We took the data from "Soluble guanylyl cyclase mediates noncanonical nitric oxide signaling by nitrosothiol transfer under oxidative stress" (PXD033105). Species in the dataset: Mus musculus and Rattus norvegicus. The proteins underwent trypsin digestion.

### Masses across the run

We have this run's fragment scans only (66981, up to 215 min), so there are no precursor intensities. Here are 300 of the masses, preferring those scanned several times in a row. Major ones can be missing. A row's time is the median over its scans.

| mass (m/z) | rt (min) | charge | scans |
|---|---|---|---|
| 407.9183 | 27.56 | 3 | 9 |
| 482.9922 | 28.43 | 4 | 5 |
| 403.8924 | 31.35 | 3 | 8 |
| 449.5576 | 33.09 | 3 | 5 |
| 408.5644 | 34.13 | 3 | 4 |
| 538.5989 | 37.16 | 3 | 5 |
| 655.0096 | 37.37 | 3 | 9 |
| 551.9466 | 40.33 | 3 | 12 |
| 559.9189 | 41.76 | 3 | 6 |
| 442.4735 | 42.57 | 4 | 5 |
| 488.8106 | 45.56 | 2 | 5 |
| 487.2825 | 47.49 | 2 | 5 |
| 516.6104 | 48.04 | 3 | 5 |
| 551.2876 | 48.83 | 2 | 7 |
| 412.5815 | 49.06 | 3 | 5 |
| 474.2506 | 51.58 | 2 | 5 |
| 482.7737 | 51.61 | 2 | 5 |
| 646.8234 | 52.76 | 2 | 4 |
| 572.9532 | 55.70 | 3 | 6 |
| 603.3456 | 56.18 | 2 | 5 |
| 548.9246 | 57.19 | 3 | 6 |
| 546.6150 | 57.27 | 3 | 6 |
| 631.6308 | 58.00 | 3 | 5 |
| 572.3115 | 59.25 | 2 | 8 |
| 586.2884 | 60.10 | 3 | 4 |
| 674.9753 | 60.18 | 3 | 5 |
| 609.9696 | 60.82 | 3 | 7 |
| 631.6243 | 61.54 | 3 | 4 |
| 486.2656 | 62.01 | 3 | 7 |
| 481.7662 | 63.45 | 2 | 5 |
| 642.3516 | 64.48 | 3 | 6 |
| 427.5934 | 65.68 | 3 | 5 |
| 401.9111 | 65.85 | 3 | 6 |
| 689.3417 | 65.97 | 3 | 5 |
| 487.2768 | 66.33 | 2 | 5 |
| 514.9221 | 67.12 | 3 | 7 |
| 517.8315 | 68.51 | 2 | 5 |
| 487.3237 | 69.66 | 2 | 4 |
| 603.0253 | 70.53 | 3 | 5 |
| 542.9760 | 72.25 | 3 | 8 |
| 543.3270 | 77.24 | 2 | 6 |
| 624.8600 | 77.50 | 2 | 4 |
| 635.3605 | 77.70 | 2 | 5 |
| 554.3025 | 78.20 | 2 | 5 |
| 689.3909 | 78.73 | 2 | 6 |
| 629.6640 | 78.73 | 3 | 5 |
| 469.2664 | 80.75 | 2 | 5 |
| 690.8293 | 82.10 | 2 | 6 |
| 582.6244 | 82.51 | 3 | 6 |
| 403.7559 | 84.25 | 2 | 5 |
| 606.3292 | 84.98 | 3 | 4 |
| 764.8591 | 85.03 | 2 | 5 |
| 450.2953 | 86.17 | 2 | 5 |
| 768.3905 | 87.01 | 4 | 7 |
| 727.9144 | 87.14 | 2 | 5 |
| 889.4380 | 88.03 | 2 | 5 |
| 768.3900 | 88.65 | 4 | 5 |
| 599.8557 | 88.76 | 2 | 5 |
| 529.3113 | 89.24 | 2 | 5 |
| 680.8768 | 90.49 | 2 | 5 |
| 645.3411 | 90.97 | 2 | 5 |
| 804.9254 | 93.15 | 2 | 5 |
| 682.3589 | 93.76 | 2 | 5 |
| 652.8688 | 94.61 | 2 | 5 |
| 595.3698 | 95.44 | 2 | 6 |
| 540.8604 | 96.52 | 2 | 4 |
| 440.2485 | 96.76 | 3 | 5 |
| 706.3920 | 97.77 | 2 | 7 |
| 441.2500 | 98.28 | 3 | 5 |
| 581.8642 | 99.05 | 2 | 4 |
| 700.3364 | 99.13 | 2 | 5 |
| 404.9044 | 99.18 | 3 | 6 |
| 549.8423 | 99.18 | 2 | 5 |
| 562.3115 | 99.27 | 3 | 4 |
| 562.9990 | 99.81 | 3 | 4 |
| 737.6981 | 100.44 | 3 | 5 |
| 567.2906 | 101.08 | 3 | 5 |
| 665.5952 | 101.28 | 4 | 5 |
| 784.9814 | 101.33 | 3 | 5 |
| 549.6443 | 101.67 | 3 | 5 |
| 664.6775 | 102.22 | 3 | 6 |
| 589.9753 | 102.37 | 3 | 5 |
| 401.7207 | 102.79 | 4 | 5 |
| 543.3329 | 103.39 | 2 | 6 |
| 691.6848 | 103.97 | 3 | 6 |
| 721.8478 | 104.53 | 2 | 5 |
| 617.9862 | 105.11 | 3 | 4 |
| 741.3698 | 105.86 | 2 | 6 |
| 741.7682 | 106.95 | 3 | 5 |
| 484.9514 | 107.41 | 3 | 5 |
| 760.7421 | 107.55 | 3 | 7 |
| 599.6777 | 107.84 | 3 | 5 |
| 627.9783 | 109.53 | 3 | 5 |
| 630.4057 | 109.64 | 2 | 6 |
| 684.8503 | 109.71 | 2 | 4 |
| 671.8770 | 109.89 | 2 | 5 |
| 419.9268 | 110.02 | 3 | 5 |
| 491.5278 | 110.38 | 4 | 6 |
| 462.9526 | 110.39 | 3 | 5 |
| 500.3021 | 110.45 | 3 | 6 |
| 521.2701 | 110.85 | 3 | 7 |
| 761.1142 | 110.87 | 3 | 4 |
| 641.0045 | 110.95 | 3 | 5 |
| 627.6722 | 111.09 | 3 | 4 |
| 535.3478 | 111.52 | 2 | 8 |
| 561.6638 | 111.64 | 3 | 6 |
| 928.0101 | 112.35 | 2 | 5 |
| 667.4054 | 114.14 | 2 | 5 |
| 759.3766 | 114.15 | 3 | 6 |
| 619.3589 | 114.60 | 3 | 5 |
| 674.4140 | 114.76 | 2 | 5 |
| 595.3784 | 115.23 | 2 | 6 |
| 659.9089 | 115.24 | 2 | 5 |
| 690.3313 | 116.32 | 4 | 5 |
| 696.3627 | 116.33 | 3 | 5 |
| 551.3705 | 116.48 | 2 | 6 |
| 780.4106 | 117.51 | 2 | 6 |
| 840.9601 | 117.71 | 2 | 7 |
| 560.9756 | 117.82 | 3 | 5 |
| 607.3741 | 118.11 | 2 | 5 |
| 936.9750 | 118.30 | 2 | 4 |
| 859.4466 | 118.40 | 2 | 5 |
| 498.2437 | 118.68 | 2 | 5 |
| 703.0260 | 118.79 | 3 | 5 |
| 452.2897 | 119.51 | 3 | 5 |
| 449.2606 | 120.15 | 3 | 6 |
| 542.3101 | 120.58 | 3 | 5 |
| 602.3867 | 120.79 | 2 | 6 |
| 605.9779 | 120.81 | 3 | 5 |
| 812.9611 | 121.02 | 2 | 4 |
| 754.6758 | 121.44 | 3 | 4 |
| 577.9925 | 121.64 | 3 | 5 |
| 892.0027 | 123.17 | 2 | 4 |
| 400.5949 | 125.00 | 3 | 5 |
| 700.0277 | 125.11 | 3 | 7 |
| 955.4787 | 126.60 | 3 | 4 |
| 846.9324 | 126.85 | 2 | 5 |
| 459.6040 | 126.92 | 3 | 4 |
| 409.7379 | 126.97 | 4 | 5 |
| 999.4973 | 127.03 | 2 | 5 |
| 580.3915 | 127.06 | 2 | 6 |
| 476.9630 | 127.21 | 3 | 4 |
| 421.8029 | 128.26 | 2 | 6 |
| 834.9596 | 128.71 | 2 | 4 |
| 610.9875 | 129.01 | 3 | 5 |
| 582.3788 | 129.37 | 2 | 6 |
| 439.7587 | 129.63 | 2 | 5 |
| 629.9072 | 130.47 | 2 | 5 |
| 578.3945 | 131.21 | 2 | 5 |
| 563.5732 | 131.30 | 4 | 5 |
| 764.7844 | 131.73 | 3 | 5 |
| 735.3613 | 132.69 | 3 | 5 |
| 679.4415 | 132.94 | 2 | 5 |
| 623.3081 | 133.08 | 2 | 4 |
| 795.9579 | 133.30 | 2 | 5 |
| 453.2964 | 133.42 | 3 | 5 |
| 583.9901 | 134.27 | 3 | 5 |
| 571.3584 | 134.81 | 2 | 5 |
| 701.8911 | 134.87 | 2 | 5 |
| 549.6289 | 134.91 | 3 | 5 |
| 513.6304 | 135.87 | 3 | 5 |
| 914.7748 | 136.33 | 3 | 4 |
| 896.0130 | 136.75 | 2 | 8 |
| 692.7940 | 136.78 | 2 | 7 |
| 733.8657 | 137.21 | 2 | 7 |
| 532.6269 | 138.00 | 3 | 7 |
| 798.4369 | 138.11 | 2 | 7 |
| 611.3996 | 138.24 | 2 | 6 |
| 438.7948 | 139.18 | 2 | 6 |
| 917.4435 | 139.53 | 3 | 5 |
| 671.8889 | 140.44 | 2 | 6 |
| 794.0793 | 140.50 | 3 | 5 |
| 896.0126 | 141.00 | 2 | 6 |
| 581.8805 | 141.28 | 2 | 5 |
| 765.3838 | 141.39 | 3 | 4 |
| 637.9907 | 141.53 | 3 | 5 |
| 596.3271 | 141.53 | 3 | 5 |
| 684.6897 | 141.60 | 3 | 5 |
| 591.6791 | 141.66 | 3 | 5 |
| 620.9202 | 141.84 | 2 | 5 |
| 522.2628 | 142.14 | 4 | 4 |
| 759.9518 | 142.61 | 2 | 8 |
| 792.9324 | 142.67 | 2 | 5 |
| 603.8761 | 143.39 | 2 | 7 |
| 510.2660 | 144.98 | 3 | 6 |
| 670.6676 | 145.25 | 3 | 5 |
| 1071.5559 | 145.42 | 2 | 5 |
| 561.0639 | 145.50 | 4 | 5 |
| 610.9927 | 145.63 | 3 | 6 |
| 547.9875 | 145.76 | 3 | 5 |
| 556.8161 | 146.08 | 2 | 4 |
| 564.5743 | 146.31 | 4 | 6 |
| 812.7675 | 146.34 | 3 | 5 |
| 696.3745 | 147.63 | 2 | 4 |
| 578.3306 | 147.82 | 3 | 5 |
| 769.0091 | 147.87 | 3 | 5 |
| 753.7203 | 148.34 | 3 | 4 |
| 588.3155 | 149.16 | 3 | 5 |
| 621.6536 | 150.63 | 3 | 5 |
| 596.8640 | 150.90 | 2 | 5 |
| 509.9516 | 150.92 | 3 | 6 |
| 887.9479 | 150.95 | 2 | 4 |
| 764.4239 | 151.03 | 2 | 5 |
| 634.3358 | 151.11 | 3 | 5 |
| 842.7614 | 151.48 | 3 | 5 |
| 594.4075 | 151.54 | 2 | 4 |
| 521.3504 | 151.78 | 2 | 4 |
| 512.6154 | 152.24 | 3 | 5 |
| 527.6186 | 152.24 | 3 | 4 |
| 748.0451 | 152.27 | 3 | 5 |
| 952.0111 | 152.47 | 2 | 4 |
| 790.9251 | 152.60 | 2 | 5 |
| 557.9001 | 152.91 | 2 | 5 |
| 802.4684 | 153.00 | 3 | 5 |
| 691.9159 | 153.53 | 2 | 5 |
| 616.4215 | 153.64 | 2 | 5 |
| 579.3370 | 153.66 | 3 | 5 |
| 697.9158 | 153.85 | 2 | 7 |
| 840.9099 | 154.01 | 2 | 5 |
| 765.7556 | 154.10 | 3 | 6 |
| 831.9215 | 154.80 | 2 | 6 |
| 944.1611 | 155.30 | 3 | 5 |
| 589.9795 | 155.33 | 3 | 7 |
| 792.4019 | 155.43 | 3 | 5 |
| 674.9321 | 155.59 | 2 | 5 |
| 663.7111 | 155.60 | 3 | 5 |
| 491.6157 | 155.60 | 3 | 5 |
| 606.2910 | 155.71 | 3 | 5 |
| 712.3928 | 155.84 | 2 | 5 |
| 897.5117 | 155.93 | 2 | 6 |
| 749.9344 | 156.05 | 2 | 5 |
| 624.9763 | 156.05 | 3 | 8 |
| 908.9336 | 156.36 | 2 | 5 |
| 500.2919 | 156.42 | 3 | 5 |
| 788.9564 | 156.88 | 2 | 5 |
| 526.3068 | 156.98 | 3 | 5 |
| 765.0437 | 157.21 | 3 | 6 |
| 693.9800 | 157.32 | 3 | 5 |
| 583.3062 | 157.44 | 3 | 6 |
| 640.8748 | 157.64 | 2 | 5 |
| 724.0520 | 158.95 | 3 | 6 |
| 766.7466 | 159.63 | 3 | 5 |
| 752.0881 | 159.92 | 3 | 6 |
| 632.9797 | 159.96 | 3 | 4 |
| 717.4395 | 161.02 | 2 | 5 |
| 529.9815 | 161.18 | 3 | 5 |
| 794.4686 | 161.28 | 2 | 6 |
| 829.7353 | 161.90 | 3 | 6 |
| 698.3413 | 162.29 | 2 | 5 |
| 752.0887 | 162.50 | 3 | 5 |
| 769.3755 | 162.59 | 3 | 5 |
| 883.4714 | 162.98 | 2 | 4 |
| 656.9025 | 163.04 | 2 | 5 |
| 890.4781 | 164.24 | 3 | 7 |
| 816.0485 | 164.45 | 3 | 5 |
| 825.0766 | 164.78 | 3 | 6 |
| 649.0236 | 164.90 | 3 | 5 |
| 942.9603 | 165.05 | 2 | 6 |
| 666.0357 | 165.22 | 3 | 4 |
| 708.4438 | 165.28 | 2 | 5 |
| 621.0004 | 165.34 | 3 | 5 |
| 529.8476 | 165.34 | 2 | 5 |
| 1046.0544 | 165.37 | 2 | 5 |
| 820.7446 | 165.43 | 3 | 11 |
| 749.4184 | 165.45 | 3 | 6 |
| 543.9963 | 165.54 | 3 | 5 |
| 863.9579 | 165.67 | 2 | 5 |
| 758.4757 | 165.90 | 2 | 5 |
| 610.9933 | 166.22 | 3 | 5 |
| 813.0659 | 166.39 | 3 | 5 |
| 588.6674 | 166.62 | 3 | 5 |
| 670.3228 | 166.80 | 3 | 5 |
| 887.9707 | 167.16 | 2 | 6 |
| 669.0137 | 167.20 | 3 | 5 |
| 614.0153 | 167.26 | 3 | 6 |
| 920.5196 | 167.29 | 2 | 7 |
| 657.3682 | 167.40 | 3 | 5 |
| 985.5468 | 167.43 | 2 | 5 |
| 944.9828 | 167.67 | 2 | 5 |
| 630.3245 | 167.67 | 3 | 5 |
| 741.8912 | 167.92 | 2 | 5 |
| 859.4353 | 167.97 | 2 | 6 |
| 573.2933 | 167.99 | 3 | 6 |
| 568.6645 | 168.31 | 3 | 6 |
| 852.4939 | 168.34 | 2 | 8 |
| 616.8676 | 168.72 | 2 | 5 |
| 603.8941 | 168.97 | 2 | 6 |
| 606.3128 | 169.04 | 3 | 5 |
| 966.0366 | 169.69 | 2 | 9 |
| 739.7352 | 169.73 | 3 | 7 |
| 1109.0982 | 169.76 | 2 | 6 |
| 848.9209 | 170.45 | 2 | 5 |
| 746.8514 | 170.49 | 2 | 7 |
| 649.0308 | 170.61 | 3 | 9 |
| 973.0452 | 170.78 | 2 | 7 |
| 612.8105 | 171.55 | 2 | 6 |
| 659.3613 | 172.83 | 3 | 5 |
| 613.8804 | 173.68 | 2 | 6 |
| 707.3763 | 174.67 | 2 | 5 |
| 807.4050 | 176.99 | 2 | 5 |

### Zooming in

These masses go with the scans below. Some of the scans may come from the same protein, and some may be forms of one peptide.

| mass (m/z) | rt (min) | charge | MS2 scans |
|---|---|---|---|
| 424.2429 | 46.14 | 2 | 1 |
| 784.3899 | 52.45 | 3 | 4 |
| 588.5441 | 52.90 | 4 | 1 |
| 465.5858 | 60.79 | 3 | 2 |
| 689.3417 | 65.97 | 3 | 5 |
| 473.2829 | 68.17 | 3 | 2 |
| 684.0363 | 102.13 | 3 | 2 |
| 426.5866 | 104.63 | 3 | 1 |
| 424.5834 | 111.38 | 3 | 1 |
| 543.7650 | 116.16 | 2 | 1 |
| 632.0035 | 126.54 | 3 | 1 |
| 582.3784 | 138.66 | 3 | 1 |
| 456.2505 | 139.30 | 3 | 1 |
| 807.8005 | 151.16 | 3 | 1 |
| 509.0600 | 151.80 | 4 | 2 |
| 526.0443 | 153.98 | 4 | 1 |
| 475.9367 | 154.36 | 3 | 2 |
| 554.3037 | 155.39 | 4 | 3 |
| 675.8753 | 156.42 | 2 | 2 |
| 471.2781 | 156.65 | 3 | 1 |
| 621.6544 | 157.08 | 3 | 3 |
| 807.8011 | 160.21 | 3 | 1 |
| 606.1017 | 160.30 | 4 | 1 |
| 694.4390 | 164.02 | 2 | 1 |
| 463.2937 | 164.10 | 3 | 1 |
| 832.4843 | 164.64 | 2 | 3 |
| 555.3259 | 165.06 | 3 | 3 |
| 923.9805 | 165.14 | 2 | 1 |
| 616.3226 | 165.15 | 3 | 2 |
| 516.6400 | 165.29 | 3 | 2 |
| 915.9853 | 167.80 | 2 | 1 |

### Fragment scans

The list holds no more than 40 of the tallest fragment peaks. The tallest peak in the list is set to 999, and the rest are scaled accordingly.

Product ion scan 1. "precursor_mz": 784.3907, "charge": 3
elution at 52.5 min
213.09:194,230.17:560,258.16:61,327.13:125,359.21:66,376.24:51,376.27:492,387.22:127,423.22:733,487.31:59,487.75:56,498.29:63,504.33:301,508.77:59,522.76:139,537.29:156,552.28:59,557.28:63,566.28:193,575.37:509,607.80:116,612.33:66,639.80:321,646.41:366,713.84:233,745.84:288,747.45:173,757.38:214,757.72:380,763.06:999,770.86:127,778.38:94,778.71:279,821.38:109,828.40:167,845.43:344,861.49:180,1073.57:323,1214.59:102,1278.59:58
Putative peptide: [TMT6plex]-ERNTDQASM[Oxidation]PDNTAAQK[TMT6plex]
Probability correct: 99%
Could also be: none close
Source protein: Myosin-9 (Myh9, Q62812, Rattus norvegicus) (or a close relative)
Ion assignments: internal-PD 213.09, cleaved tag 230.17, b2++ 258.16, internal-PDN 327.13, b1+ 359.21, y1+ 376.27, b5++ 423.22, y2-NH3+ 487.31, b2-NH3+ 498.29, y2+ 504.33, b7++ 522.76, y8++ 537.29, b8-H2O++ 557.28, b8++ 566.28, y3+ 575.37, b3-NH3+ 612.33, b9++ 639.80, y4+ 646.41, b11++ 745.84, y5+ 747.45, precursor-CH4SO+++ 763.06, precursor-H2O+++ 778.38, precursor-NH3+++ 778.71, b5-NH3+ 828.40, b5+ 845.43, y6+ 861.49, y8+ 1073.57, b9-CH4SO+ 1214.59, b9+ 1278.59

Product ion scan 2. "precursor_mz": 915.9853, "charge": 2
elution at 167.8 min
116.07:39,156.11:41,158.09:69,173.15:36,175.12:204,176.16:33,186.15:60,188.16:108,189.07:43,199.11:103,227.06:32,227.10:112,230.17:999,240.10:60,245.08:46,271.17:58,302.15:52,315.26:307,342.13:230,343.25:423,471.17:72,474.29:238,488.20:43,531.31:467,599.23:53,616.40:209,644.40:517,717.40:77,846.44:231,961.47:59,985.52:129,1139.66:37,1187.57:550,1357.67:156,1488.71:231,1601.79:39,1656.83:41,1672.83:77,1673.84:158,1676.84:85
Putative peptide: [TMT6plex]-IMGIPEDEQMGLLR
Probability correct: 99%
Could also be: none close
Source protein: Myosin-9 (Myh9, Q62812, Rattus norvegicus)
Ion assignments: y1-NH3+ 158.09, y1+ 175.12, internal-MG 189.07, internal-PE-CO 199.11, internal-ED-H2O 227.06, internal-PE 227.10, cleaved tag 230.17, internal-ED 245.08, y2-NH3+ 271.17, internal-MGI 302.15, a1+ 315.26, internal-PED 342.13, b1+ 343.25, internal-PEDE 471.17, b2+ 474.29, b3+ 531.31, internal-PEDEQ 599.23, a4+ 616.40, b4+ 644.40, y6+ 717.40, y7+ 846.44, y8+ 961.47, b7+ 985.52, y10+ 1187.57, y12+ 1357.67, y13+ 1488.71

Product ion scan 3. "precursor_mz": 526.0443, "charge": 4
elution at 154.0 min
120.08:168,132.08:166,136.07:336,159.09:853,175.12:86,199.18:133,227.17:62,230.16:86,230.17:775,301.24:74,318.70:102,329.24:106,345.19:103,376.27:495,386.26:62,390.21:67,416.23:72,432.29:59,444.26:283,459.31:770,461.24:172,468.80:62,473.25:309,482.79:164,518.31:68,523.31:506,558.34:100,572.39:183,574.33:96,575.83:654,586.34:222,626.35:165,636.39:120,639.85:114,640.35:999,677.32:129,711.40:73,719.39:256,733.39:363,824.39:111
Putative peptide: [TMT6plex]-VDYK[TMT6plex]ADEWLM[Oxidation]K[TMT6plex]
Probability correct: 99%
Could also be: none close
Source protein: Myosin-9 (Myh9, Q62812, Rattus norvegicus) (or a close relative)
Ion assignments: imm Y 136.07, imm W 159.09, cleaved tag 230.17, a1+ 301.24, y3++ 318.70, b1+ 329.24, y1+ 376.27, b2+ 444.26, y2-CH4SO+ 459.31, b4++ 482.79, b5++ 518.31, y2+ 523.31, y3-CH4SO+ 572.39, b6++ 575.83, y3+ 636.39, b7++ 640.35, b8++ 733.39
Looks chimeric with: [TMT6plex]-DAGIYTC[Methylthio]IATNR/3 at m/z 524.93, with y1+ 175.12, y3+ 390.21, b2+ 416.23, y4+ 461.24, b3+ 473.25, y5+ 574.33, b4+ 586.34

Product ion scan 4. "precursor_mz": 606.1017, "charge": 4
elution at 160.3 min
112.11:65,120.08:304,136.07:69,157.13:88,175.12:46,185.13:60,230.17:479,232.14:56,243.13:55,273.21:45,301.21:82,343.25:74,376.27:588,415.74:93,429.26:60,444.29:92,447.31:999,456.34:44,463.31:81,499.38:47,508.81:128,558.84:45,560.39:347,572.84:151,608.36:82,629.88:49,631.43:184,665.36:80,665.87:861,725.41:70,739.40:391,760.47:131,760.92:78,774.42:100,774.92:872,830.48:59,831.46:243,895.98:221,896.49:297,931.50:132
Putative peptide: [TMT6plex]-AQTK[TMT6plex]EQADFAIEALAK[TMT6plex]
Probability correct: 50%
Could also be: [TMT6plex]-AQTK[TMT6plex]EQADFALEALAK[TMT6plex] (confidence 50%)
Source protein: Myosin-9 (Myh9, Q62812, Rattus norvegicus) (or a close relative)
Ion assignments (first sequence): imm F 120.08, internal-AI-CO 157.13, internal-AI 185.13, cleaved tag 230.17, internal-IE 243.13, a1+ 273.21, b1+ 301.21, y1+ 376.27, b2+ 429.26, b4++ 444.29, y2+ 447.31, b5++ 508.81, y3+ 560.39, b6++ 572.84, b7++ 608.36, y4+ 631.43, b8++ 665.87, b9++ 739.40, y5+ 760.47, b10++ 774.92, b11++ 831.46, b12++ 895.98, b12++ iso1 896.49, b13++ 931.50

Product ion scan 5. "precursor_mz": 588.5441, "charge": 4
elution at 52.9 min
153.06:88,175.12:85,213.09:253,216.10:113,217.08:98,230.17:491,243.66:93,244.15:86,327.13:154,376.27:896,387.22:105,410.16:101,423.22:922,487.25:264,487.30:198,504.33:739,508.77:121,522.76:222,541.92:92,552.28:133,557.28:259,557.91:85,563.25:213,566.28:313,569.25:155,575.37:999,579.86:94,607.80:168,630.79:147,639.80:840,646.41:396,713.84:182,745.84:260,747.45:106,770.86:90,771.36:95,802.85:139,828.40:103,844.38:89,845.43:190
The same neutral mass as scan 1, in a different charge state and at about the same time. Shared peaks include scan 1's b8++, b9++, b11++, y1+, y2+, y3+, y4+ and y5+.
Putative peptide: [TMT6plex]-ERNTDQASM[Oxidation]PDNTAAQK[TMT6plex]
Probability correct: 99%
Could also be: none close
Source protein: Myosin-9 (Myh9, Q62812, Rattus norvegicus) (or a close relative)
Ion assignments: internal-PD 213.09, internal-NT 216.10, internal-TD 217.08, cleaved tag 230.17, y2-NH3++ 244.15, internal-PDN 327.13, y1+ 376.27, b5++ 423.22, b6++ 487.25, y2-NH3+ 487.30, y2+ 504.33, b7++ 522.76, b8-H2O++ 557.28, b8++ 566.28, y3+ 575.37, b9-H2O++ 630.79, b9++ 639.80, y4+ 646.41, b11++ 745.84, y5+ 747.45, b12++ 802.85, b5-NH3+ 828.40, b13-H2O++ 844.38, b5+ 845.43

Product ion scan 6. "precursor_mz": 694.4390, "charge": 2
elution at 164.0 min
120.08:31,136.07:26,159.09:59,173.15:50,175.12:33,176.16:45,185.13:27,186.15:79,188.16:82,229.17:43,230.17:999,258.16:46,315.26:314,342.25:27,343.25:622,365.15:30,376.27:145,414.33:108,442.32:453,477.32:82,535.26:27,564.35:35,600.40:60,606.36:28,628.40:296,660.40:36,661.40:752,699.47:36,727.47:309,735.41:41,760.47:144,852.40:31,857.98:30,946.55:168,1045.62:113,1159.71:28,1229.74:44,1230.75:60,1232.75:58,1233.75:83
Putative peptide: [TMT6plex]-LVWVPSTK[TMT6plex]
Probability correct: 99%
Could also be: none close
Source protein: Myosin-9 (Myh9, Q62812, Rattus norvegicus)
Ion assignments: imm W 159.09, cleaved tag 230.17, a1+ 315.26, b1+ 343.25, y1+ 376.27, a2+ 414.33, b2+ 442.32, y2+ 477.32, y3+ 564.35, a3+ 600.40, b3+ 628.40, y4+ 661.40, a4+ 699.47, b4+ 727.47, y5+ 760.47, y6+ 946.55, y7+ 1045.62

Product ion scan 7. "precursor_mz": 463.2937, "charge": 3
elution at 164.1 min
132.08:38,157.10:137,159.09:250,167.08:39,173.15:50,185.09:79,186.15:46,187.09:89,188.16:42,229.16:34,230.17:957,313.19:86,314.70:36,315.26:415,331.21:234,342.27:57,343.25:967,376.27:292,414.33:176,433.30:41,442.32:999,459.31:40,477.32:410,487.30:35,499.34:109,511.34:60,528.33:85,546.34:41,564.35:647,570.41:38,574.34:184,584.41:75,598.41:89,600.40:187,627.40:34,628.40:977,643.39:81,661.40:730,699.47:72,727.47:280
The same neutral mass as scan 6, in a different charge state and at about the same time. Shared peaks include scan 6's b1+, b2+, b3+, b4+, y1+, y2+, y3+ and y4+.
Putative peptide: [TMT6plex]-LVWVPSTK[TMT6plex]
Probability correct: 99%
Could also be: none close
Source protein: Myosin-9 (Myh9, Q62812, Rattus norvegicus)
Ion assignments: internal-PS-CO 157.10, imm W 159.09, internal-PS-H2O 167.08, internal-PS 185.09, cleaved tag 230.17, a1+ 315.26, y4++ 331.21, b1+ 343.25, y1+ 376.27, a2+ 414.33, b2+ 442.32, y2-H2O+ 459.31, y2+ 477.32, y3-H2O+ 546.34, y3+ 564.35, a3+ 600.40, b3+ 628.40, y4-H2O+ 643.39, y4+ 661.40, a4+ 699.47, b4+ 727.47

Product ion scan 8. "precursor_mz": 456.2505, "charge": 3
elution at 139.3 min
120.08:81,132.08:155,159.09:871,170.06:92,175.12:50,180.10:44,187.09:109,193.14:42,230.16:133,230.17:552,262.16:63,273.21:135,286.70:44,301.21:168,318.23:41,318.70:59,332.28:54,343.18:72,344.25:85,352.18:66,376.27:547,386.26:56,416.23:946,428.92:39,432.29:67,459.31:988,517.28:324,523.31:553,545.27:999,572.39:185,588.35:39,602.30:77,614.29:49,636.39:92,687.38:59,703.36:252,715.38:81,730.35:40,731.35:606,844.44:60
Compared with scan 3, the neutral mass is about 734.42 Da lighter. Recurring here: scan 3's y1+, y2+, y3+ and y3++.
Putative peptide: [TMT6plex]-ADEWLM[Oxidation]K[TMT6plex]
Probability correct: 99%
Could also be: none close
Source protein: Myosin-9 (Myh9, Q62812, Rattus norvegicus) (or a close relative)
Ion assignments: imm W 159.09, y2-CH4SO++ 230.16, cleaved tag 230.17, y2++ 262.16, a1+ 273.21, y3-CH4SO++ 286.70, b1+ 301.21, y3++ 318.70, y1+ 376.27, b2+ 416.23, y2-CH4SO+ 459.31, a3+ 517.28, y2+ 523.31, b3+ 545.27, y3-CH4SO+ 572.39, y3+ 636.39, a4+ 703.36, b4+ 731.35, b5+ 844.44

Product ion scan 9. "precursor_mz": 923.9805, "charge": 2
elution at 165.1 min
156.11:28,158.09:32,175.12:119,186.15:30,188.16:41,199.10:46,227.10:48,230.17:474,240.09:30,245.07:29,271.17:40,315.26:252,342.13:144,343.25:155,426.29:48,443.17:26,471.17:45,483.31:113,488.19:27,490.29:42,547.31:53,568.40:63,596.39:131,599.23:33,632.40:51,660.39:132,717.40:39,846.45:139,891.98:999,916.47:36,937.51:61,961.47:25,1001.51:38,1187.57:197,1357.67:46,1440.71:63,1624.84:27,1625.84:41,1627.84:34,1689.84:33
Compared with scan 2, the neutral mass is about 15.99 Da heavier. Recurring here: scan 2's b1+, y1+, y6+, y7+, y8+, y10+ and y12+. Moved by the same mass: scan 2's b2+ to 490.29, b3+ to 547.31, b4+ to 660.39, b7+ to 1001.51.
Putative peptide: [TMT6plex]-IM[Oxidation]GIPEDEQMGLLR
Probability correct: 99%
Could also be: none close
Source protein: Myosin-9 (Myh9, Q62812, Rattus norvegicus)
Ion assignments: y1-NH3+ 158.09, y1+ 175.12, y2-NH3+ 271.17, a1+ 315.26, internal-PED 342.13, b1+ 343.25, b2-CH4SO+ 426.29, internal-PEDE 471.17, b3-CH4SO+ 483.31, b2+ 490.29, b3+ 547.31, b4-CH4SO+ 596.39, internal-PEDEQ 599.23, a4+ 632.40, b4+ 660.39, y6+ 717.40, y7+ 846.45, precursor-CH4SO++ 891.98, b7-CH4SO+ 937.51, y8+ 961.47, b7+ 1001.51, y10+ 1187.57, y12+ 1357.67, y13-CH4SO+ 1440.71

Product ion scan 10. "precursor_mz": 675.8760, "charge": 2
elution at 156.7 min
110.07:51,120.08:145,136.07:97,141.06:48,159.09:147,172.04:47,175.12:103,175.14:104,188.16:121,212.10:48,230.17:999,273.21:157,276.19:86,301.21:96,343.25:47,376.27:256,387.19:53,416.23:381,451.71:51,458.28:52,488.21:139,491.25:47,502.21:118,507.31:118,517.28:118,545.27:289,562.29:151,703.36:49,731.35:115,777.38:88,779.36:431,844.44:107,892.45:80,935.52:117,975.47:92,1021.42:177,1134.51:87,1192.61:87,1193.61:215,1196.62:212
Relative to scan 8, this peptide measures about 15.99 Da lighter. Recurring here: scan 8's b1+, b2+, b3+, b4+, b5+ and y1+. Moved by the same mass: that scan's y2+ to 507.31.
Putative peptide: [TMT6plex]-ADEWLMK[TMT6plex]
Probability correct: 99%
Could also be: none close
Source protein: Myosin-9 (Myh9, Q62812, Rattus norvegicus) (or a close relative)
Ion assignments: imm W 159.09, cleaved tag 230.17, a1+ 273.21, b1+ 301.21, y1+ 376.27, b2+ 416.23, y2+ 507.31, a3+ 517.28, b3+ 545.27, a4+ 703.36, b4+ 731.35, b5+ 844.44, y5+ 935.52, b6+ 975.47

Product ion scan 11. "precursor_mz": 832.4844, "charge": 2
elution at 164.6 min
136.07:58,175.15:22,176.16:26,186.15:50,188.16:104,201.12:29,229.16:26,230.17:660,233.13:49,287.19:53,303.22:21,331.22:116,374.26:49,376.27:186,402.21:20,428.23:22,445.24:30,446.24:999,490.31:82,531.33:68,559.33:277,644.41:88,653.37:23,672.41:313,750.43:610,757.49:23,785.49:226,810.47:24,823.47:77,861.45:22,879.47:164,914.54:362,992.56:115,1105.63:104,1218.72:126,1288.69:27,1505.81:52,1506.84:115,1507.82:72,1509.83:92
Putative peptide: [TMT6plex]-TDLLLEPYNK[TMT6plex]
Probability correct: 99%
Could also be: none close
Source protein: Myosin-9 (Myh9, Q62812, Rattus norvegicus)
Ion assignments: imm Y 136.07, cleaved tag 230.17, a1+ 303.22, b1+ 331.22, y1+ 376.27, b2-H2O+ 428.23, b2+ 446.24, y2+ 490.31, a3+ 531.33, b3+ 559.33, a4+ 644.41, y3+ 653.37, b4+ 672.41, y4+ 750.43, a5+ 757.49, b5+ 785.49, precursor-H2O++ 823.47, y5-H2O+ 861.45, y5+ 879.47, b6+ 914.54, y6+ 992.56, y7+ 1105.63, y8+ 1218.72, b9+ 1288.69

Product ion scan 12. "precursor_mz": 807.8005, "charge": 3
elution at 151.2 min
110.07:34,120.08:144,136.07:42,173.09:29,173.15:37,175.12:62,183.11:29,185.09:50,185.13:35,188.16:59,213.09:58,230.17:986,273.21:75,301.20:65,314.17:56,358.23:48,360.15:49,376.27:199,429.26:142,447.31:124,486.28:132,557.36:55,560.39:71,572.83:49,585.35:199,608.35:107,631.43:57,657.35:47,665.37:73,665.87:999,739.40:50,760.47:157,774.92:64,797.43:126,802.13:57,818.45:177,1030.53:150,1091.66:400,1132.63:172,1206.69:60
Putative peptide: [TMT6plex]-AQTK[TMT6plex]EQADFAIEALAK[TMT6plex]
Probability correct: 50%
Could also be: [TMT6plex]-AQTK[TMT6plex]EQADFALEALAK[TMT6plex] (confidence 50%)
Source protein: Myosin-9 (Myh9, Q62812, Rattus norvegicus) (or a close relative)
Ion assignments (first sequence): imm F 120.08, internal-AI 185.13, cleaved tag 230.17, a1+ 273.21, b1+ 301.20, internal-AIE 314.17, y1+ 376.27, b2+ 429.26, y2+ 447.31, y3+ 560.39, b6++ 572.83, b7++ 608.35, y4+ 631.43, b8-NH3++ 657.35, b8++ 665.87, b9++ 739.40, y5+ 760.47, b10++ 774.92, y8+ 1091.66, y9+ 1206.69

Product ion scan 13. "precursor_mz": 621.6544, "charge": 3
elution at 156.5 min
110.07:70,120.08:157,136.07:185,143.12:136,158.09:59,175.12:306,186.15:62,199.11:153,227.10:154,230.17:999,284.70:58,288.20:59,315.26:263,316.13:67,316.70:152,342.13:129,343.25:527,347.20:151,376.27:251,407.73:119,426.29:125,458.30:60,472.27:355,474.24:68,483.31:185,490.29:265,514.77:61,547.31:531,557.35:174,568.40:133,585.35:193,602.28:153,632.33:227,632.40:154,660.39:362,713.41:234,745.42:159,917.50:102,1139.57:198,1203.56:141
Compared with scan 9, the neutral mass is about 15.99 Da heavier. Recurring here: that scan's b1+, b2+, b3+, b4+ and y1+. Shifted by that mass: scan 9's y10+ to 1203.56.
Putative peptide: [TMT6plex]-IM[Oxidation]GIPEDEQM[Oxidation]GLLR
Probability correct: 99%
Could also be: none close
Source protein: Myosin-9 (Myh9, Q62812, Rattus norvegicus)
Ion assignments: y1-NH3+ 158.09, y1+ 175.12, cleaved tag 230.17, y2+ 288.20, a1+ 315.26, internal-PED 342.13, b1+ 343.25, b2-CH4SO+ 426.29, y4+ 458.30, b3-CH4SO+ 483.31, b2+ 490.29, b3+ 547.31, y10++ 602.28, a4+ 632.40, b4+ 660.39, y10-CH4SO+ 1139.57, y10+ 1203.56

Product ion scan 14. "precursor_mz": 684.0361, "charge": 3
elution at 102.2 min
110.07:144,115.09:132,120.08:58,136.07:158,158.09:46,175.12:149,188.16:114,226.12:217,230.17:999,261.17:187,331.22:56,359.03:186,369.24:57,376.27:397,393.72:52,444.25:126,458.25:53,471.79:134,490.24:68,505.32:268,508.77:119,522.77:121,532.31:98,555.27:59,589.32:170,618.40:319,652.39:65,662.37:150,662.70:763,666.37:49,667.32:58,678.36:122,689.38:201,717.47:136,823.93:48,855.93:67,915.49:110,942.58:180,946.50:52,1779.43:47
Putative peptide: [TMT6plex]-RYGPM[Oxidation]EEPQVIEK[TMT6plex]
Probability correct: 99%
Could also be: none close
Source protein: Phospholipid hydroperoxide glutathione peroxidase (Gpx4, P36970, Rattus norvegicus)
Ion assignments: imm Y 136.07, cleaved tag 230.17, y1+ 376.27, y6++ 471.79, b6++ 490.24, y2+ 505.32, b2-NH3+ 532.31, b3-NH3+ 589.32, y3+ 618.40, precursor-CH4SO+++ 662.70, b9++ 667.32, precursor-NH3+++ 678.36, y4+ 717.47, b6-CH4SO+ 915.49, y6+ 942.58

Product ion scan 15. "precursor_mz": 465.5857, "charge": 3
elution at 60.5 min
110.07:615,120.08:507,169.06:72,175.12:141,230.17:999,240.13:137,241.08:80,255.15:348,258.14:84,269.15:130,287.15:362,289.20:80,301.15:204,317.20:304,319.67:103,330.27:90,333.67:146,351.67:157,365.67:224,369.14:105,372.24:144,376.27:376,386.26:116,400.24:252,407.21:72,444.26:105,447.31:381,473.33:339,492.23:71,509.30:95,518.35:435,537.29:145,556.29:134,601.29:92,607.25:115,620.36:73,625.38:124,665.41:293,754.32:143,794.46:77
Putative peptide: [TMT6plex]-SM[Oxidation]HEFAAK[TMT6plex]
Probability correct: 99%
Could also be: none close
Source protein: Phospholipid hydroperoxide glutathione peroxidase (Gpx4, P36970, Rattus norvegicus)
Ion assignments: imm H 110.07, imm F 120.08, cleaved tag 230.17, a1+ 289.20, b3++ 301.15, b1+ 317.20, b4++ 365.67, y1+ 376.27, b2-CH4SO+ 400.24, precursor-CH4SO+++ 444.26, y2+ 447.31, y3+ 518.35, b3-CH4SO+ 537.29, b3+ 601.29, y4+ 665.41, y5+ 794.46

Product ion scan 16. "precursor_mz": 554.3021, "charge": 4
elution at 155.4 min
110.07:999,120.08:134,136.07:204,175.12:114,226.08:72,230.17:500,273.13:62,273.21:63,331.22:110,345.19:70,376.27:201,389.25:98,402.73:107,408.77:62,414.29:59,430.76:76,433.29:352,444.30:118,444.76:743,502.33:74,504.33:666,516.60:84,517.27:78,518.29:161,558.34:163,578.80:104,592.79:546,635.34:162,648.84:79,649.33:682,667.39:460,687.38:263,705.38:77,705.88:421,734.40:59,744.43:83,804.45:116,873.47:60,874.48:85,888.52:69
Putative peptide: [TMT6plex]-DK[TMT6plex]ADFC[Methylthio]IIHYAGK[TMT6plex]
Probability correct: 99%
Could also be: none close
Source protein: Myosin-9 (Myh9, Q62812, Rattus norvegicus) (or a close relative)
Ion assignments: imm H 110.07, imm F 120.08, imm Y 136.07, cleaved tag 230.17, b1+ 345.19, y1+ 376.27, y5++ 402.73, y2+ 433.29, b4++ 444.76, y3+ 504.33, b9+++ 516.60, b5++ 518.29, b6++ 592.79, b7++ 649.33, y4+ 667.39, b8++ 705.88, y5+ 804.45, b4+ 888.52

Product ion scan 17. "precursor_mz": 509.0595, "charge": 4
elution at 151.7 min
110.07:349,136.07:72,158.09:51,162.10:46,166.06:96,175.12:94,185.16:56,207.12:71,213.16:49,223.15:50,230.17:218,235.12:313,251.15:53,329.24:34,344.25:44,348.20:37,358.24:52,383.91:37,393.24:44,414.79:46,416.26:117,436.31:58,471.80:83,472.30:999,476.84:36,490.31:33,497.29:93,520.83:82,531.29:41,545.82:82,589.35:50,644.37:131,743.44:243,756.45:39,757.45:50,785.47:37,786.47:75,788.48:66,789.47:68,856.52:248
Putative peptide: [TMT6plex]-AGK[TMT6plex]LDPHLVLDQLR
Probability correct: 99%
Could also be: none close
Source protein: Myosin-9 (Myh9, Q62812, Rattus norvegicus) (or a close relative)
Ion assignments: imm H 110.07, y1-NH3+ 158.09, y1+ 175.12, internal-LV-CO 185.16, internal-PH-CO 207.12, internal-LV 213.16, internal-HL-CO 223.15, cleaved tag 230.17, internal-PH 235.12, internal-HL 251.15, internal-PHL 348.20, b3++ 358.24, b7+++ 393.24, b4++ 414.79, y3+ 416.26, b5++ 472.30, y8++ 497.29, b6++ 520.83, y4+ 531.29, y9++ 545.82, b7++ 589.35, y5+ 644.37, y6+ 743.44, y7+ 856.52

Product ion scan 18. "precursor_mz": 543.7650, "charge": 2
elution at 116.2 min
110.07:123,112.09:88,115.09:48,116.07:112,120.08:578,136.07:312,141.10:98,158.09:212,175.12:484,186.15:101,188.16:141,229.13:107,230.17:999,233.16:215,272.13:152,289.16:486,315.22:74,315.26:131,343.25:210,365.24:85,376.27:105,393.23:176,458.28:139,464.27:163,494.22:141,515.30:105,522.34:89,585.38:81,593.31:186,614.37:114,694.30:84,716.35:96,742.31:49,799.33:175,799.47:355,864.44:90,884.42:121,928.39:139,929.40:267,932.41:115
Putative peptide: [TMT6plex]-YAEC[Methylthio]GLR
Probability correct: 99%
Could also be: none close
Source protein: Phospholipid hydroperoxide glutathione peroxidase (Gpx4, P36970, Rattus norvegicus)
Ion assignments: imm R-NH3 112.09, imm Y 136.07, y1-NH3+ 158.09, y1+ 175.12, cleaved tag 230.17, a1+ 365.24, b1+ 393.23, b2+ 464.27, y4+ 494.22, b3+ 593.31, y6+ 694.30, b4+ 742.31, b5+ 799.33

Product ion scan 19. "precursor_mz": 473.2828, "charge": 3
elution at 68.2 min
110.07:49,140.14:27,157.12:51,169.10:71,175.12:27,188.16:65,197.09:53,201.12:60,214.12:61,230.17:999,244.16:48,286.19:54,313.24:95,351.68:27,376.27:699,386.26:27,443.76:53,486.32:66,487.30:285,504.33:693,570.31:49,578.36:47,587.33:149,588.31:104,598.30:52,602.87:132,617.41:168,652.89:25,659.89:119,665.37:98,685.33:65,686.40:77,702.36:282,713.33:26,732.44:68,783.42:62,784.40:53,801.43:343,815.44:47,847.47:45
Putative peptide: VNK[TMT6plex]DDIQK[TMT6plex]
Probability correct: 99%
Could also be: none close
Source protein: Myosin-9 (Myh9, Q62812, Rattus norvegicus) (or a close relative)
Ion assignments: b2-NH3+ 197.09, b2+ 214.12, cleaved tag 230.17, y2-NH3++ 244.16, b3++ 286.19, y1+ 376.27, y2-H2O+ 486.32, y2-NH3+ 487.30, y2+ 504.33, internal-NK[TMT6plex]D 587.33, internal-K[TMT6plex]DD 588.31, y6++ 602.87, y3+ 617.41, y7++ 659.89, b4+ 686.40, internal-NK[TMT6plex]DD 702.36, y4+ 732.44, b5-H2O+ 783.42, b5-NH3+ 784.40, b5+ 801.43, y5+ 847.47

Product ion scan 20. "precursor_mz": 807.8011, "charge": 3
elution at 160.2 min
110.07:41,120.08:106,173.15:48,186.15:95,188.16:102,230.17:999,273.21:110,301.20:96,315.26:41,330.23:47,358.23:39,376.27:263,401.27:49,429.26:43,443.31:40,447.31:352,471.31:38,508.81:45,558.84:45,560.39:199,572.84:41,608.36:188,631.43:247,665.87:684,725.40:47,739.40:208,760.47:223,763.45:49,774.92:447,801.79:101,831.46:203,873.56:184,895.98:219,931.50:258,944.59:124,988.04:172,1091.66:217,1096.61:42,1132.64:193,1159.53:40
Putative peptide: [TMT6plex]-AQTK[TMT6plex]EQADFAIEALAK[TMT6plex]
Probability correct: 50%
Could also be: [TMT6plex]-AQTK[TMT6plex]EQADFALEALAK[TMT6plex] (confidence 50%)
Source protein: Myosin-9 (Myh9, Q62812, Rattus norvegicus) (or a close relative)
Ion assignments (first sequence): imm F 120.08, cleaved tag 230.17, a1+ 273.21, b1+ 301.20, y1+ 376.27, a2+ 401.27, b2+ 429.26, y2+ 447.31, b5++ 508.81, y3+ 560.39, b6++ 572.84, b7++ 608.36, y4+ 631.43, b8++ 665.87, b9++ 739.40, y5+ 760.47, b10++ 774.92, precursor-H2O+++ 801.79, b11++ 831.46, y6+ 873.56, b12++ 895.98, b13++ 931.50, y7+ 944.59, b14++ 988.04, y8+ 1091.66

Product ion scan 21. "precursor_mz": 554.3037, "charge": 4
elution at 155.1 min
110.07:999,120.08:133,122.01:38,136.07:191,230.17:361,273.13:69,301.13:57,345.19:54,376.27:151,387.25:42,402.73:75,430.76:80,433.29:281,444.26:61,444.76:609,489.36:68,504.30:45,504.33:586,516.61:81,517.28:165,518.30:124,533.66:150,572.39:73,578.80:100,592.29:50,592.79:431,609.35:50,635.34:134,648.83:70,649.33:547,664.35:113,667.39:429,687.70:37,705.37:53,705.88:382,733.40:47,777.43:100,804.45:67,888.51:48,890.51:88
The same precursor as scan 16 and at about the same time. Recurring here: scan 16's b8++, b9+++, y1+, y2+, y3+, y4+, y5+ and y5++.
Putative peptide: [TMT6plex]-DK[TMT6plex]ADFC[Methylthio]IIHYAGK[TMT6plex]
Probability correct: 99%
Could also be: none close
Source protein: Myosin-9 (Myh9, Q62812, Rattus norvegicus) (or a close relative)
Ion assignments: imm H 110.07, imm F 120.08, imm Y 136.07, cleaved tag 230.17, internal-HY-CO 273.13, internal-HY 301.13, b1+ 345.19, y1+ 376.27, b3++ 387.25, y5++ 402.73, y2+ 433.29, b4++ 444.76, y3+ 504.33, b9+++ 516.61, b5++ 518.30, b6++ 592.79, b7++ 649.33, y4+ 667.39, b8++ 705.88, y5+ 804.45, b4+ 888.51

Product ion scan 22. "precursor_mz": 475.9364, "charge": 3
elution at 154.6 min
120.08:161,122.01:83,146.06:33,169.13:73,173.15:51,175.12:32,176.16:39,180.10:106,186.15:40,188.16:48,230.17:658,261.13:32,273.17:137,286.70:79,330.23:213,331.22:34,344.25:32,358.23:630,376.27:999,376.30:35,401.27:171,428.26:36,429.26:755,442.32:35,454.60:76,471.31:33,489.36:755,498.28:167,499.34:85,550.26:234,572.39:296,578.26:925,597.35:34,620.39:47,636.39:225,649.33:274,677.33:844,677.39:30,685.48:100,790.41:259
Putative peptide: [TMT6plex]-QAC[Methylthio]VLM[Oxidation]IK[TMT6plex]
Probability correct: 99%
Could also be: none close
Source protein: Myosin-9 (Myh9, Q62812, Rattus norvegicus)
Ion assignments: cleaved tag 230.17, internal-LM[Oxidation] 261.13, a1+ 330.23, b1+ 358.23, y1+ 376.27, a2+ 401.27, b2+ 429.26, precursor-CH4SO+++ 454.60, y2+ 489.36, a3+ 550.26, y3-CH4SO+ 572.39, b3+ 578.26, y3+ 636.39, a4+ 649.33, b4+ 677.33, y4-CH4SO+ 685.48, b5+ 790.41

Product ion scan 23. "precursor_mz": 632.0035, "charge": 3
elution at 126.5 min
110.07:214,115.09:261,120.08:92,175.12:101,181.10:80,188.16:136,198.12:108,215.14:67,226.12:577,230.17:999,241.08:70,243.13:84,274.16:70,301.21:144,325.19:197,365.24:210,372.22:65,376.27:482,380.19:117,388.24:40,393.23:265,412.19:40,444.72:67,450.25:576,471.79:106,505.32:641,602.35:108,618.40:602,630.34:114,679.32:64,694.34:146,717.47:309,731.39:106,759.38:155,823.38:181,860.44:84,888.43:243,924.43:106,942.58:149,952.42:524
Compared with scan 14, the neutral mass is about 156.10 Da lighter. The peaks in common include that scan's y1+, y2+, y3+, y4+, y6+ and y6++.
Putative peptide: [TMT6plex]-YGPM[Oxidation]EEPQVIEK[TMT6plex]
Probability correct: 99%
Could also be: none close
Source protein: Phospholipid hydroperoxide glutathione peroxidase (Gpx4, P36970, Rattus norvegicus)
Ion assignments: internal-PQ-CO 198.12, internal-IE-CO 215.14, internal-PQ 226.12, cleaved tag 230.17, internal-IE 243.13, internal-PQV 325.19, a1+ 365.24, y1+ 376.27, b1+ 393.23, b2+ 450.25, y6++ 471.79, y2+ 505.32, y3+ 618.40, b4-CH4SO+ 630.34, b4+ 694.34, y4+ 717.47, b5-CH4SO+ 759.38, b5+ 823.38, b6-CH4SO+ 888.43, a6+ 924.43, y6+ 942.58, b6+ 952.42

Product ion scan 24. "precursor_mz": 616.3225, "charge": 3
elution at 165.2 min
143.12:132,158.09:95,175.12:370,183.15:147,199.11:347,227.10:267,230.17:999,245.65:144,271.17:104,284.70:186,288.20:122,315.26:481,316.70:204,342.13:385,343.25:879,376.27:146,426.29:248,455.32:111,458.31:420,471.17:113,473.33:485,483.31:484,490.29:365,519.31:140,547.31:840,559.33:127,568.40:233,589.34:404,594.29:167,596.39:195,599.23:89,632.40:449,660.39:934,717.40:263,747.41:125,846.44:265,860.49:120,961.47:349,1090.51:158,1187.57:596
The same neutral mass as scan 9, in a different charge state and at about the same time. Recurring here: scan 9's b2+, b3+, b4+, y1+, y6+, y7+, y8+ and y10+.
Putative peptide: [TMT6plex]-IM[Oxidation]GIPEDEQMGLLR
Probability correct: 99%
Could also be: none close
Source protein: Myosin-9 (Myh9, Q62812, Rattus norvegicus)
Ion assignments: y1-NH3+ 158.09, y1+ 175.12, internal-PE-CO 199.11, internal-PE 227.10, cleaved tag 230.17, y2-NH3+ 271.17, y2+ 288.20, a1+ 315.26, internal-PED 342.13, b1+ 343.25, b2-CH4SO+ 426.29, y4+ 458.31, internal-PEDE 471.17, b3-CH4SO+ 483.31, b2+ 490.29, a3+ 519.31, b3+ 547.31, y5+ 589.34, y10++ 594.29, b4-CH4SO+ 596.39, internal-PEDEQ 599.23, a4+ 632.40, b4+ 660.39, y6+ 717.40, y7+ 846.44, y8+ 961.47, y9+ 1090.51, y10+ 1187.57

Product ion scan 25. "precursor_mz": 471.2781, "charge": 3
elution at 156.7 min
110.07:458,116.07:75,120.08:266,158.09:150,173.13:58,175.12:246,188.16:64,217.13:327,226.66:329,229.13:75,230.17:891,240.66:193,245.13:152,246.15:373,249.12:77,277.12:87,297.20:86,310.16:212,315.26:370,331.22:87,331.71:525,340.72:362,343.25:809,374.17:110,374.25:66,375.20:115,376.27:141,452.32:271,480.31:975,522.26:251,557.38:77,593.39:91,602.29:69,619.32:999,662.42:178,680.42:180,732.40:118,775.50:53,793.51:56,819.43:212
Putative peptide: [TMT6plex]-LHLSLPFEAR
Probability correct: 99%
Could also be: none close
Source protein: Galectin-8 (Lgals8, Q62665, Rattus norvegicus)
Ion assignments: imm H 110.07, imm F 120.08, y1-NH3+ 158.09, y1+ 175.12, internal-PF-CO 217.13, y2-NH3+ 229.13, cleaved tag 230.17, b2++ 240.66, internal-PF 245.13, y2+ 246.15, internal-FE-CO 249.12, internal-FE 277.12, b3++ 297.20, y5++ 310.16, a1+ 315.26, b4-H2O++ 331.71, b4++ 340.72, b1+ 343.25, internal-PFE 374.17, y3+ 375.20, a2+ 452.32, b2+ 480.31, y4+ 522.26, b3+ 593.39, y5-NH3+ 602.29, y5+ 619.32, b4-H2O+ 662.42, b4+ 680.42, y6+ 732.40, b5-H2O+ 775.50, b5+ 793.51, y7+ 819.43

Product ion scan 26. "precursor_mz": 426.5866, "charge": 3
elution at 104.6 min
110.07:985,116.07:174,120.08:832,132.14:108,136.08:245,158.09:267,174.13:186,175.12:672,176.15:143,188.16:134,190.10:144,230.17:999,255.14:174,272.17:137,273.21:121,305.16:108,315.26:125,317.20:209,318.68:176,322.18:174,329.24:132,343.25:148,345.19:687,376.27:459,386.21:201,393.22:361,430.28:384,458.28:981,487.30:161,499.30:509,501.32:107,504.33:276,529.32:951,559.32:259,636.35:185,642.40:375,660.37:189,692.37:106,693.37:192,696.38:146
Putative peptide: [TMT6plex]-DIALHLNPR
Probability correct: 75%
Could also be: [TMT6plex]-DIALHINPR (confidence 25%)
Source protein: Galectin-8 (Lgals8, Q62665, Rattus norvegicus) (or a close relative)
Ion assignments (first sequence): imm H 110.07, y1-NH3+ 158.09, y1+ 175.12, cleaved tag 230.17, y2-NH3+ 255.14, y2+ 272.17, a1+ 317.20, y5++ 318.68, internal-ALH 322.18, b1+ 345.19, y3+ 386.21, a2+ 430.28, b2+ 458.28, y4+ 499.30, a3+ 501.32, b3+ 529.32, y5+ 636.35, b4+ 642.40

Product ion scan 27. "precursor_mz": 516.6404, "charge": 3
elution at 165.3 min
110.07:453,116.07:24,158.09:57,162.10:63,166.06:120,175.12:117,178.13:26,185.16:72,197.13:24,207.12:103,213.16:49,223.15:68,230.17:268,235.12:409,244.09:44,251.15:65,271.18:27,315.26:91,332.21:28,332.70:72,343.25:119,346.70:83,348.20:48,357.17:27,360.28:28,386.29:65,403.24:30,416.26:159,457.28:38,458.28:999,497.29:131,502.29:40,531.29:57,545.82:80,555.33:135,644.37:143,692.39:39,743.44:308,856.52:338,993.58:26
Compared with scan 17, the neutral mass is about 485.31 Da lighter. The peaks in common include that scan's y1+, y3+, y4+, y5+, y6+, y7+, y8++ and y9++. Shifted by that mass, divided by the ion's charge: that scan's b7++ to 346.70 (b4++ here).
Putative peptide: [TMT6plex]-LDPHLVLDQLR
Probability correct: 99%
Could also be: none close
Source protein: Myosin-9 (Myh9, Q62812, Rattus norvegicus) (or a close relative)
Ion assignments: imm H 110.07, y1-NH3+ 158.09, y1+ 175.12, internal-LV-CO 185.16, internal-PH-CO 207.12, internal-LV 213.16, internal-HL-CO 223.15, cleaved tag 230.17, internal-PH 235.12, internal-DQ 244.09, internal-HL 251.15, y2-NH3+ 271.18, a1+ 315.26, b1+ 343.25, b4++ 346.70, internal-PHL 348.20, internal-LDQ 357.17, b5++ 403.24, y3+ 416.26, b2+ 458.28, y8++ 497.29, y4+ 531.29, y9++ 545.82, b3+ 555.33, y5+ 644.37, b4+ 692.39, y6+ 743.44, y7+ 856.52, y8+ 993.58

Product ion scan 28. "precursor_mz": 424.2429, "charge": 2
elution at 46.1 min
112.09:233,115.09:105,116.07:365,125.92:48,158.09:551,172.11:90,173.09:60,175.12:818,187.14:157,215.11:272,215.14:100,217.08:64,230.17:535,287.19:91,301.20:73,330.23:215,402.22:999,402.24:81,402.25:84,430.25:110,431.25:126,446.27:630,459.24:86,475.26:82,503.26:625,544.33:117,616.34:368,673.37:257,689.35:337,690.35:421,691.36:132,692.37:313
Putative peptide: unassigned

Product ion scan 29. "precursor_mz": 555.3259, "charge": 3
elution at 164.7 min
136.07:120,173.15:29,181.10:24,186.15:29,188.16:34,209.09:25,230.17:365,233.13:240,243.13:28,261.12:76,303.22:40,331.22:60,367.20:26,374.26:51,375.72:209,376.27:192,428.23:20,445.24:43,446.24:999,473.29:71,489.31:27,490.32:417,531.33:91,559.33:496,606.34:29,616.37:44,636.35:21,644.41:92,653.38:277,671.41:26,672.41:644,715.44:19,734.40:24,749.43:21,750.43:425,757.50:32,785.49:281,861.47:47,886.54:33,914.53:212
The same neutral mass as scan 11, in a different charge state and at about the same time. The peaks in common include that scan's b3+, b4+, b5+, b6+, y1+, y2+, y3+ and y4+.
Putative peptide: [TMT6plex]-TDLLLEPYNK[TMT6plex]
Probability correct: 99%
Could also be: none close
Source protein: Myosin-9 (Myh9, Q62812, Rattus norvegicus)
Ion assignments: imm Y 136.07, cleaved tag 230.17, internal-PY-CO 233.13, internal-LE 243.13, internal-PY 261.12, a1+ 303.22, b1+ 331.22, y4-NH3++ 367.20, y4++ 375.72, y1+ 376.27, b2-H2O+ 428.23, b2+ 446.24, y2-NH3+ 473.29, y2+ 490.32, a3+ 531.33, b3+ 559.33, y3-NH3+ 636.35, a4+ 644.41, y3+ 653.38, b4+ 672.41, y4+ 750.43, a5+ 757.50, b5+ 785.49, y5-H2O+ 861.47, a6+ 886.54, b6+ 914.53

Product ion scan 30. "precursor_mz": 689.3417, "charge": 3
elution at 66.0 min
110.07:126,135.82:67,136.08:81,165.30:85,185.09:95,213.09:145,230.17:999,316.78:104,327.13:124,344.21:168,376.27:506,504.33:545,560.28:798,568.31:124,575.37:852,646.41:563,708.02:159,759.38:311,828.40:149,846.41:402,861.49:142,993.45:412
Relative to scan 5, this peptide measures about 285.14 Da lighter. Recurring here: scan 5's y1+, y2+, y3+ and y4+. Shifted by that mass: scan 5's b5+ to 560.28 (b3+ here).
Putative peptide: [TMT6plex]-NTDQASM[Oxidation]PDNTAAQK[TMT6plex]
Probability correct: 99%
Could also be: none close
Source protein: Myosin-9 (Myh9, Q62812, Rattus norvegicus) (or a close relative)
Ion assignments: internal-PD-CO 185.09, internal-PD 213.09, cleaved tag 230.17, internal-PDN 327.13, b1+ 344.21, y1+ 376.27, y2+ 504.33, b3+ 560.28, y3+ 575.37, y4+ 646.41, b5+ 759.38, b6-H2O+ 828.40, b6+ 846.41, y6+ 861.49, b7+ 993.45

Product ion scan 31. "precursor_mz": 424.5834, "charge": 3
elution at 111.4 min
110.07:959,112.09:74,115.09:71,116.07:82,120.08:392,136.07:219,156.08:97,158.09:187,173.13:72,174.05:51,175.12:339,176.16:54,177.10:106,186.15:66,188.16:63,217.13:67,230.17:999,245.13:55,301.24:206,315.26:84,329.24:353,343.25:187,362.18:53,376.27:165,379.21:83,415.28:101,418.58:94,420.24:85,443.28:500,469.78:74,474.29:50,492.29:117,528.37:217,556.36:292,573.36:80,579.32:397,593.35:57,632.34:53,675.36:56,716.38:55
Putative peptide: [TMT6plex]-VNIHSIGFR
Probability correct: 99%
Could also be: none close
Source protein: Galectin-8 (Lgals8, Q62665, Rattus norvegicus)
Ion assignments: imm H 110.07, imm R-NH3 112.09, imm F 120.08, y1-NH3+ 158.09, y1+ 175.12, cleaved tag 230.17, a1+ 301.24, b1+ 329.24, y3-NH3+ 362.18, y3+ 379.21, a2+ 415.28, precursor-H2O+++ 418.58, b2+ 443.28, y4+ 492.29, a3+ 528.37, b3+ 556.36, y5+ 579.32, y6+ 716.38

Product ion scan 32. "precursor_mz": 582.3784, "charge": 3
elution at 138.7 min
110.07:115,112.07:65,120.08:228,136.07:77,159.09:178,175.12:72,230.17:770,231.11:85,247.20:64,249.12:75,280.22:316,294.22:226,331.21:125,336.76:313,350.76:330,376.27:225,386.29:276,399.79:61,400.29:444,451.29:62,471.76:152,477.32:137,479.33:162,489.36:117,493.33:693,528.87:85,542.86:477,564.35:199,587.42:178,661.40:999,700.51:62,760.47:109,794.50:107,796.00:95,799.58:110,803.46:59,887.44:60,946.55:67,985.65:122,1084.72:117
Relative to scan 6, the neutral mass is about 357.25 Da heavier. Shared peaks include scan 6's y1+, y2+, y3+, y4+, y5+ and y6+. Shifted by that mass: that scan's b1+ to 700.51 (b2+ here), b2+ to 799.58 (b3+ here), b3+ to 985.65 (b4+ here), b4+ to 1084.72 (b5+ here).
Putative peptide: [TMT6plex]-K[TMT6plex]LVWVPSTK[TMT6plex]
Probability correct: 99%
Could also be: none close
Source protein: Myosin-9 (Myh9, Q62812, Rattus norvegicus)
Ion assignments: imm W 159.09, cleaved tag 230.17, b1++ 294.22, y4++ 331.21, b2++ 350.76, y1+ 376.27, b3++ 400.29, y2+ 477.32, b4++ 493.33, b5++ 542.86, y3+ 564.35, b1+ 587.42, y4+ 661.40, b2+ 700.51, y5+ 760.47, b3+ 799.58, y6+ 946.55, b4+ 985.65, b5+ 1084.72

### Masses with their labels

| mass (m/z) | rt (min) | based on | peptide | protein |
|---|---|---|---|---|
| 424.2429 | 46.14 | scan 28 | unlabelled | - |
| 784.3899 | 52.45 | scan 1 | [TMT6plex]-ERNTDQASM[Oxidation]PDNTAAQK[TMT6plex] | Myh9 (or a close relative) |
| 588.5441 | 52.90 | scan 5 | [TMT6plex]-ERNTDQASM[Oxidation]PDNTAAQK[TMT6plex] | Myh9 (or a close relative) |
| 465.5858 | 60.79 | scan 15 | [TMT6plex]-SM[Oxidation]HEFAAK[TMT6plex] | Gpx4 |
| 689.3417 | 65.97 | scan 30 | [TMT6plex]-NTDQASM[Oxidation]PDNTAAQK[TMT6plex] | Myh9 (or a close relative) |
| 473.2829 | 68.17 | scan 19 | VNK[TMT6plex]DDIQK[TMT6plex] | Myh9 (or a close relative) |
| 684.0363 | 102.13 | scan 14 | [TMT6plex]-RYGPM[Oxidation]EEPQVIEK[TMT6plex] | Gpx4 |
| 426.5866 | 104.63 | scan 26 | [TMT6plex]-DIALHLNPR (I or L uncertain) | Lgals8 (or a close relative) |
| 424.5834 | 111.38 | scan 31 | [TMT6plex]-VNIHSIGFR | Lgals8 |
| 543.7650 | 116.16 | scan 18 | [TMT6plex]-YAEC[Methylthio]GLR | Gpx4 |
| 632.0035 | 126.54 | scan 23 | [TMT6plex]-YGPM[Oxidation]EEPQVIEK[TMT6plex] | Gpx4 |
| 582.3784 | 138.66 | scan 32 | [TMT6plex]-K[TMT6plex]LVWVPSTK[TMT6plex] | Myh9 |
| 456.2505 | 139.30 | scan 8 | [TMT6plex]-ADEWLM[Oxidation]K[TMT6plex] | Myh9 (or a close relative) |
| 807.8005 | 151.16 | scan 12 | [TMT6plex]-AQTK[TMT6plex]EQADFAIEALAK[TMT6plex] (I or L uncertain) | Myh9 (or a close relative) |
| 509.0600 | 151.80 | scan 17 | [TMT6plex]-AGK[TMT6plex]LDPHLVLDQLR | Myh9 (or a close relative) |
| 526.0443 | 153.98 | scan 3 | [TMT6plex]-VDYK[TMT6plex]ADEWLM[Oxidation]K[TMT6plex] | Myh9 (or a close relative) |
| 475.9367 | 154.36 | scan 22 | [TMT6plex]-QAC[Methylthio]VLM[Oxidation]IK[TMT6plex] | Myh9 |
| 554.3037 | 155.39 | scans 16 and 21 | [TMT6plex]-DK[TMT6plex]ADFC[Methylthio]IIHYAGK[TMT6plex] | Myh9 (or a close relative) |
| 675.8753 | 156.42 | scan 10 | [TMT6plex]-ADEWLMK[TMT6plex] | Myh9 (or a close relative) |
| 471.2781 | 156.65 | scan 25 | [TMT6plex]-LHLSLPFEAR | Lgals8 |
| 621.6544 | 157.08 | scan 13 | [TMT6plex]-IM[Oxidation]GIPEDEQM[Oxidation]GLLR | Myh9 |
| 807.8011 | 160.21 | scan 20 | [TMT6plex]-AQTK[TMT6plex]EQADFAIEALAK[TMT6plex] (I or L uncertain) | Myh9 (or a close relative) |
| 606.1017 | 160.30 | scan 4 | [TMT6plex]-AQTK[TMT6plex]EQADFAIEALAK[TMT6plex] (I or L uncertain) | Myh9 (or a close relative) |
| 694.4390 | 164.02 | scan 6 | [TMT6plex]-LVWVPSTK[TMT6plex] | Myh9 |
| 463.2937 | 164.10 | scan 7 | [TMT6plex]-LVWVPSTK[TMT6plex] | Myh9 |
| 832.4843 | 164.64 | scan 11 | [TMT6plex]-TDLLLEPYNK[TMT6plex] | Myh9 |
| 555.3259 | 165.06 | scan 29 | [TMT6plex]-TDLLLEPYNK[TMT6plex] | Myh9 |
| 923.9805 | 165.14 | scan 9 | [TMT6plex]-IM[Oxidation]GIPEDEQMGLLR | Myh9 |
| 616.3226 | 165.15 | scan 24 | [TMT6plex]-IM[Oxidation]GIPEDEQMGLLR | Myh9 |
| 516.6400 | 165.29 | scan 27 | [TMT6plex]-LDPHLVLDQLR | Myh9 (or a close relative) |
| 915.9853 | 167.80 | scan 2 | [TMT6plex]-IMGIPEDEQMGLLR | Myh9 |

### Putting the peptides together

- Scans 1, 2, 3, 4, 5, 6, 7, 8, 9, 10, 11, 12, 13, 16, 17, 19, 20, 21, 22, 24, 27, 29, 30 and 32: 14 peptides of Myosin-9 (Myh9, Q62812, Rattus norvegicus). These scans cover residues 30-38, 67-74, 290-299, 328-341, 357-373, 404-419, 564-587, 680-693 and 738-745 of its 1961 residues. 9 of the peptides could also come from a close relative.
- Scans 14, 15, 18 and 23: 4 peptides of Phospholipid hydroperoxide glutathione peroxidase (Gpx4, P36970, Rattus norvegicus). These scans cover residues 40-47, 90-96 and 179-191 of its 197 residues.
- Scans 25, 26 and 31: 3 peptides of Galectin-8 (Lgals8, Q62665, Rattus norvegicus). These scans cover residues 143-151, 180-189 and 224-232 of its 316 residues. 1 of the peptides could also come from a close relative.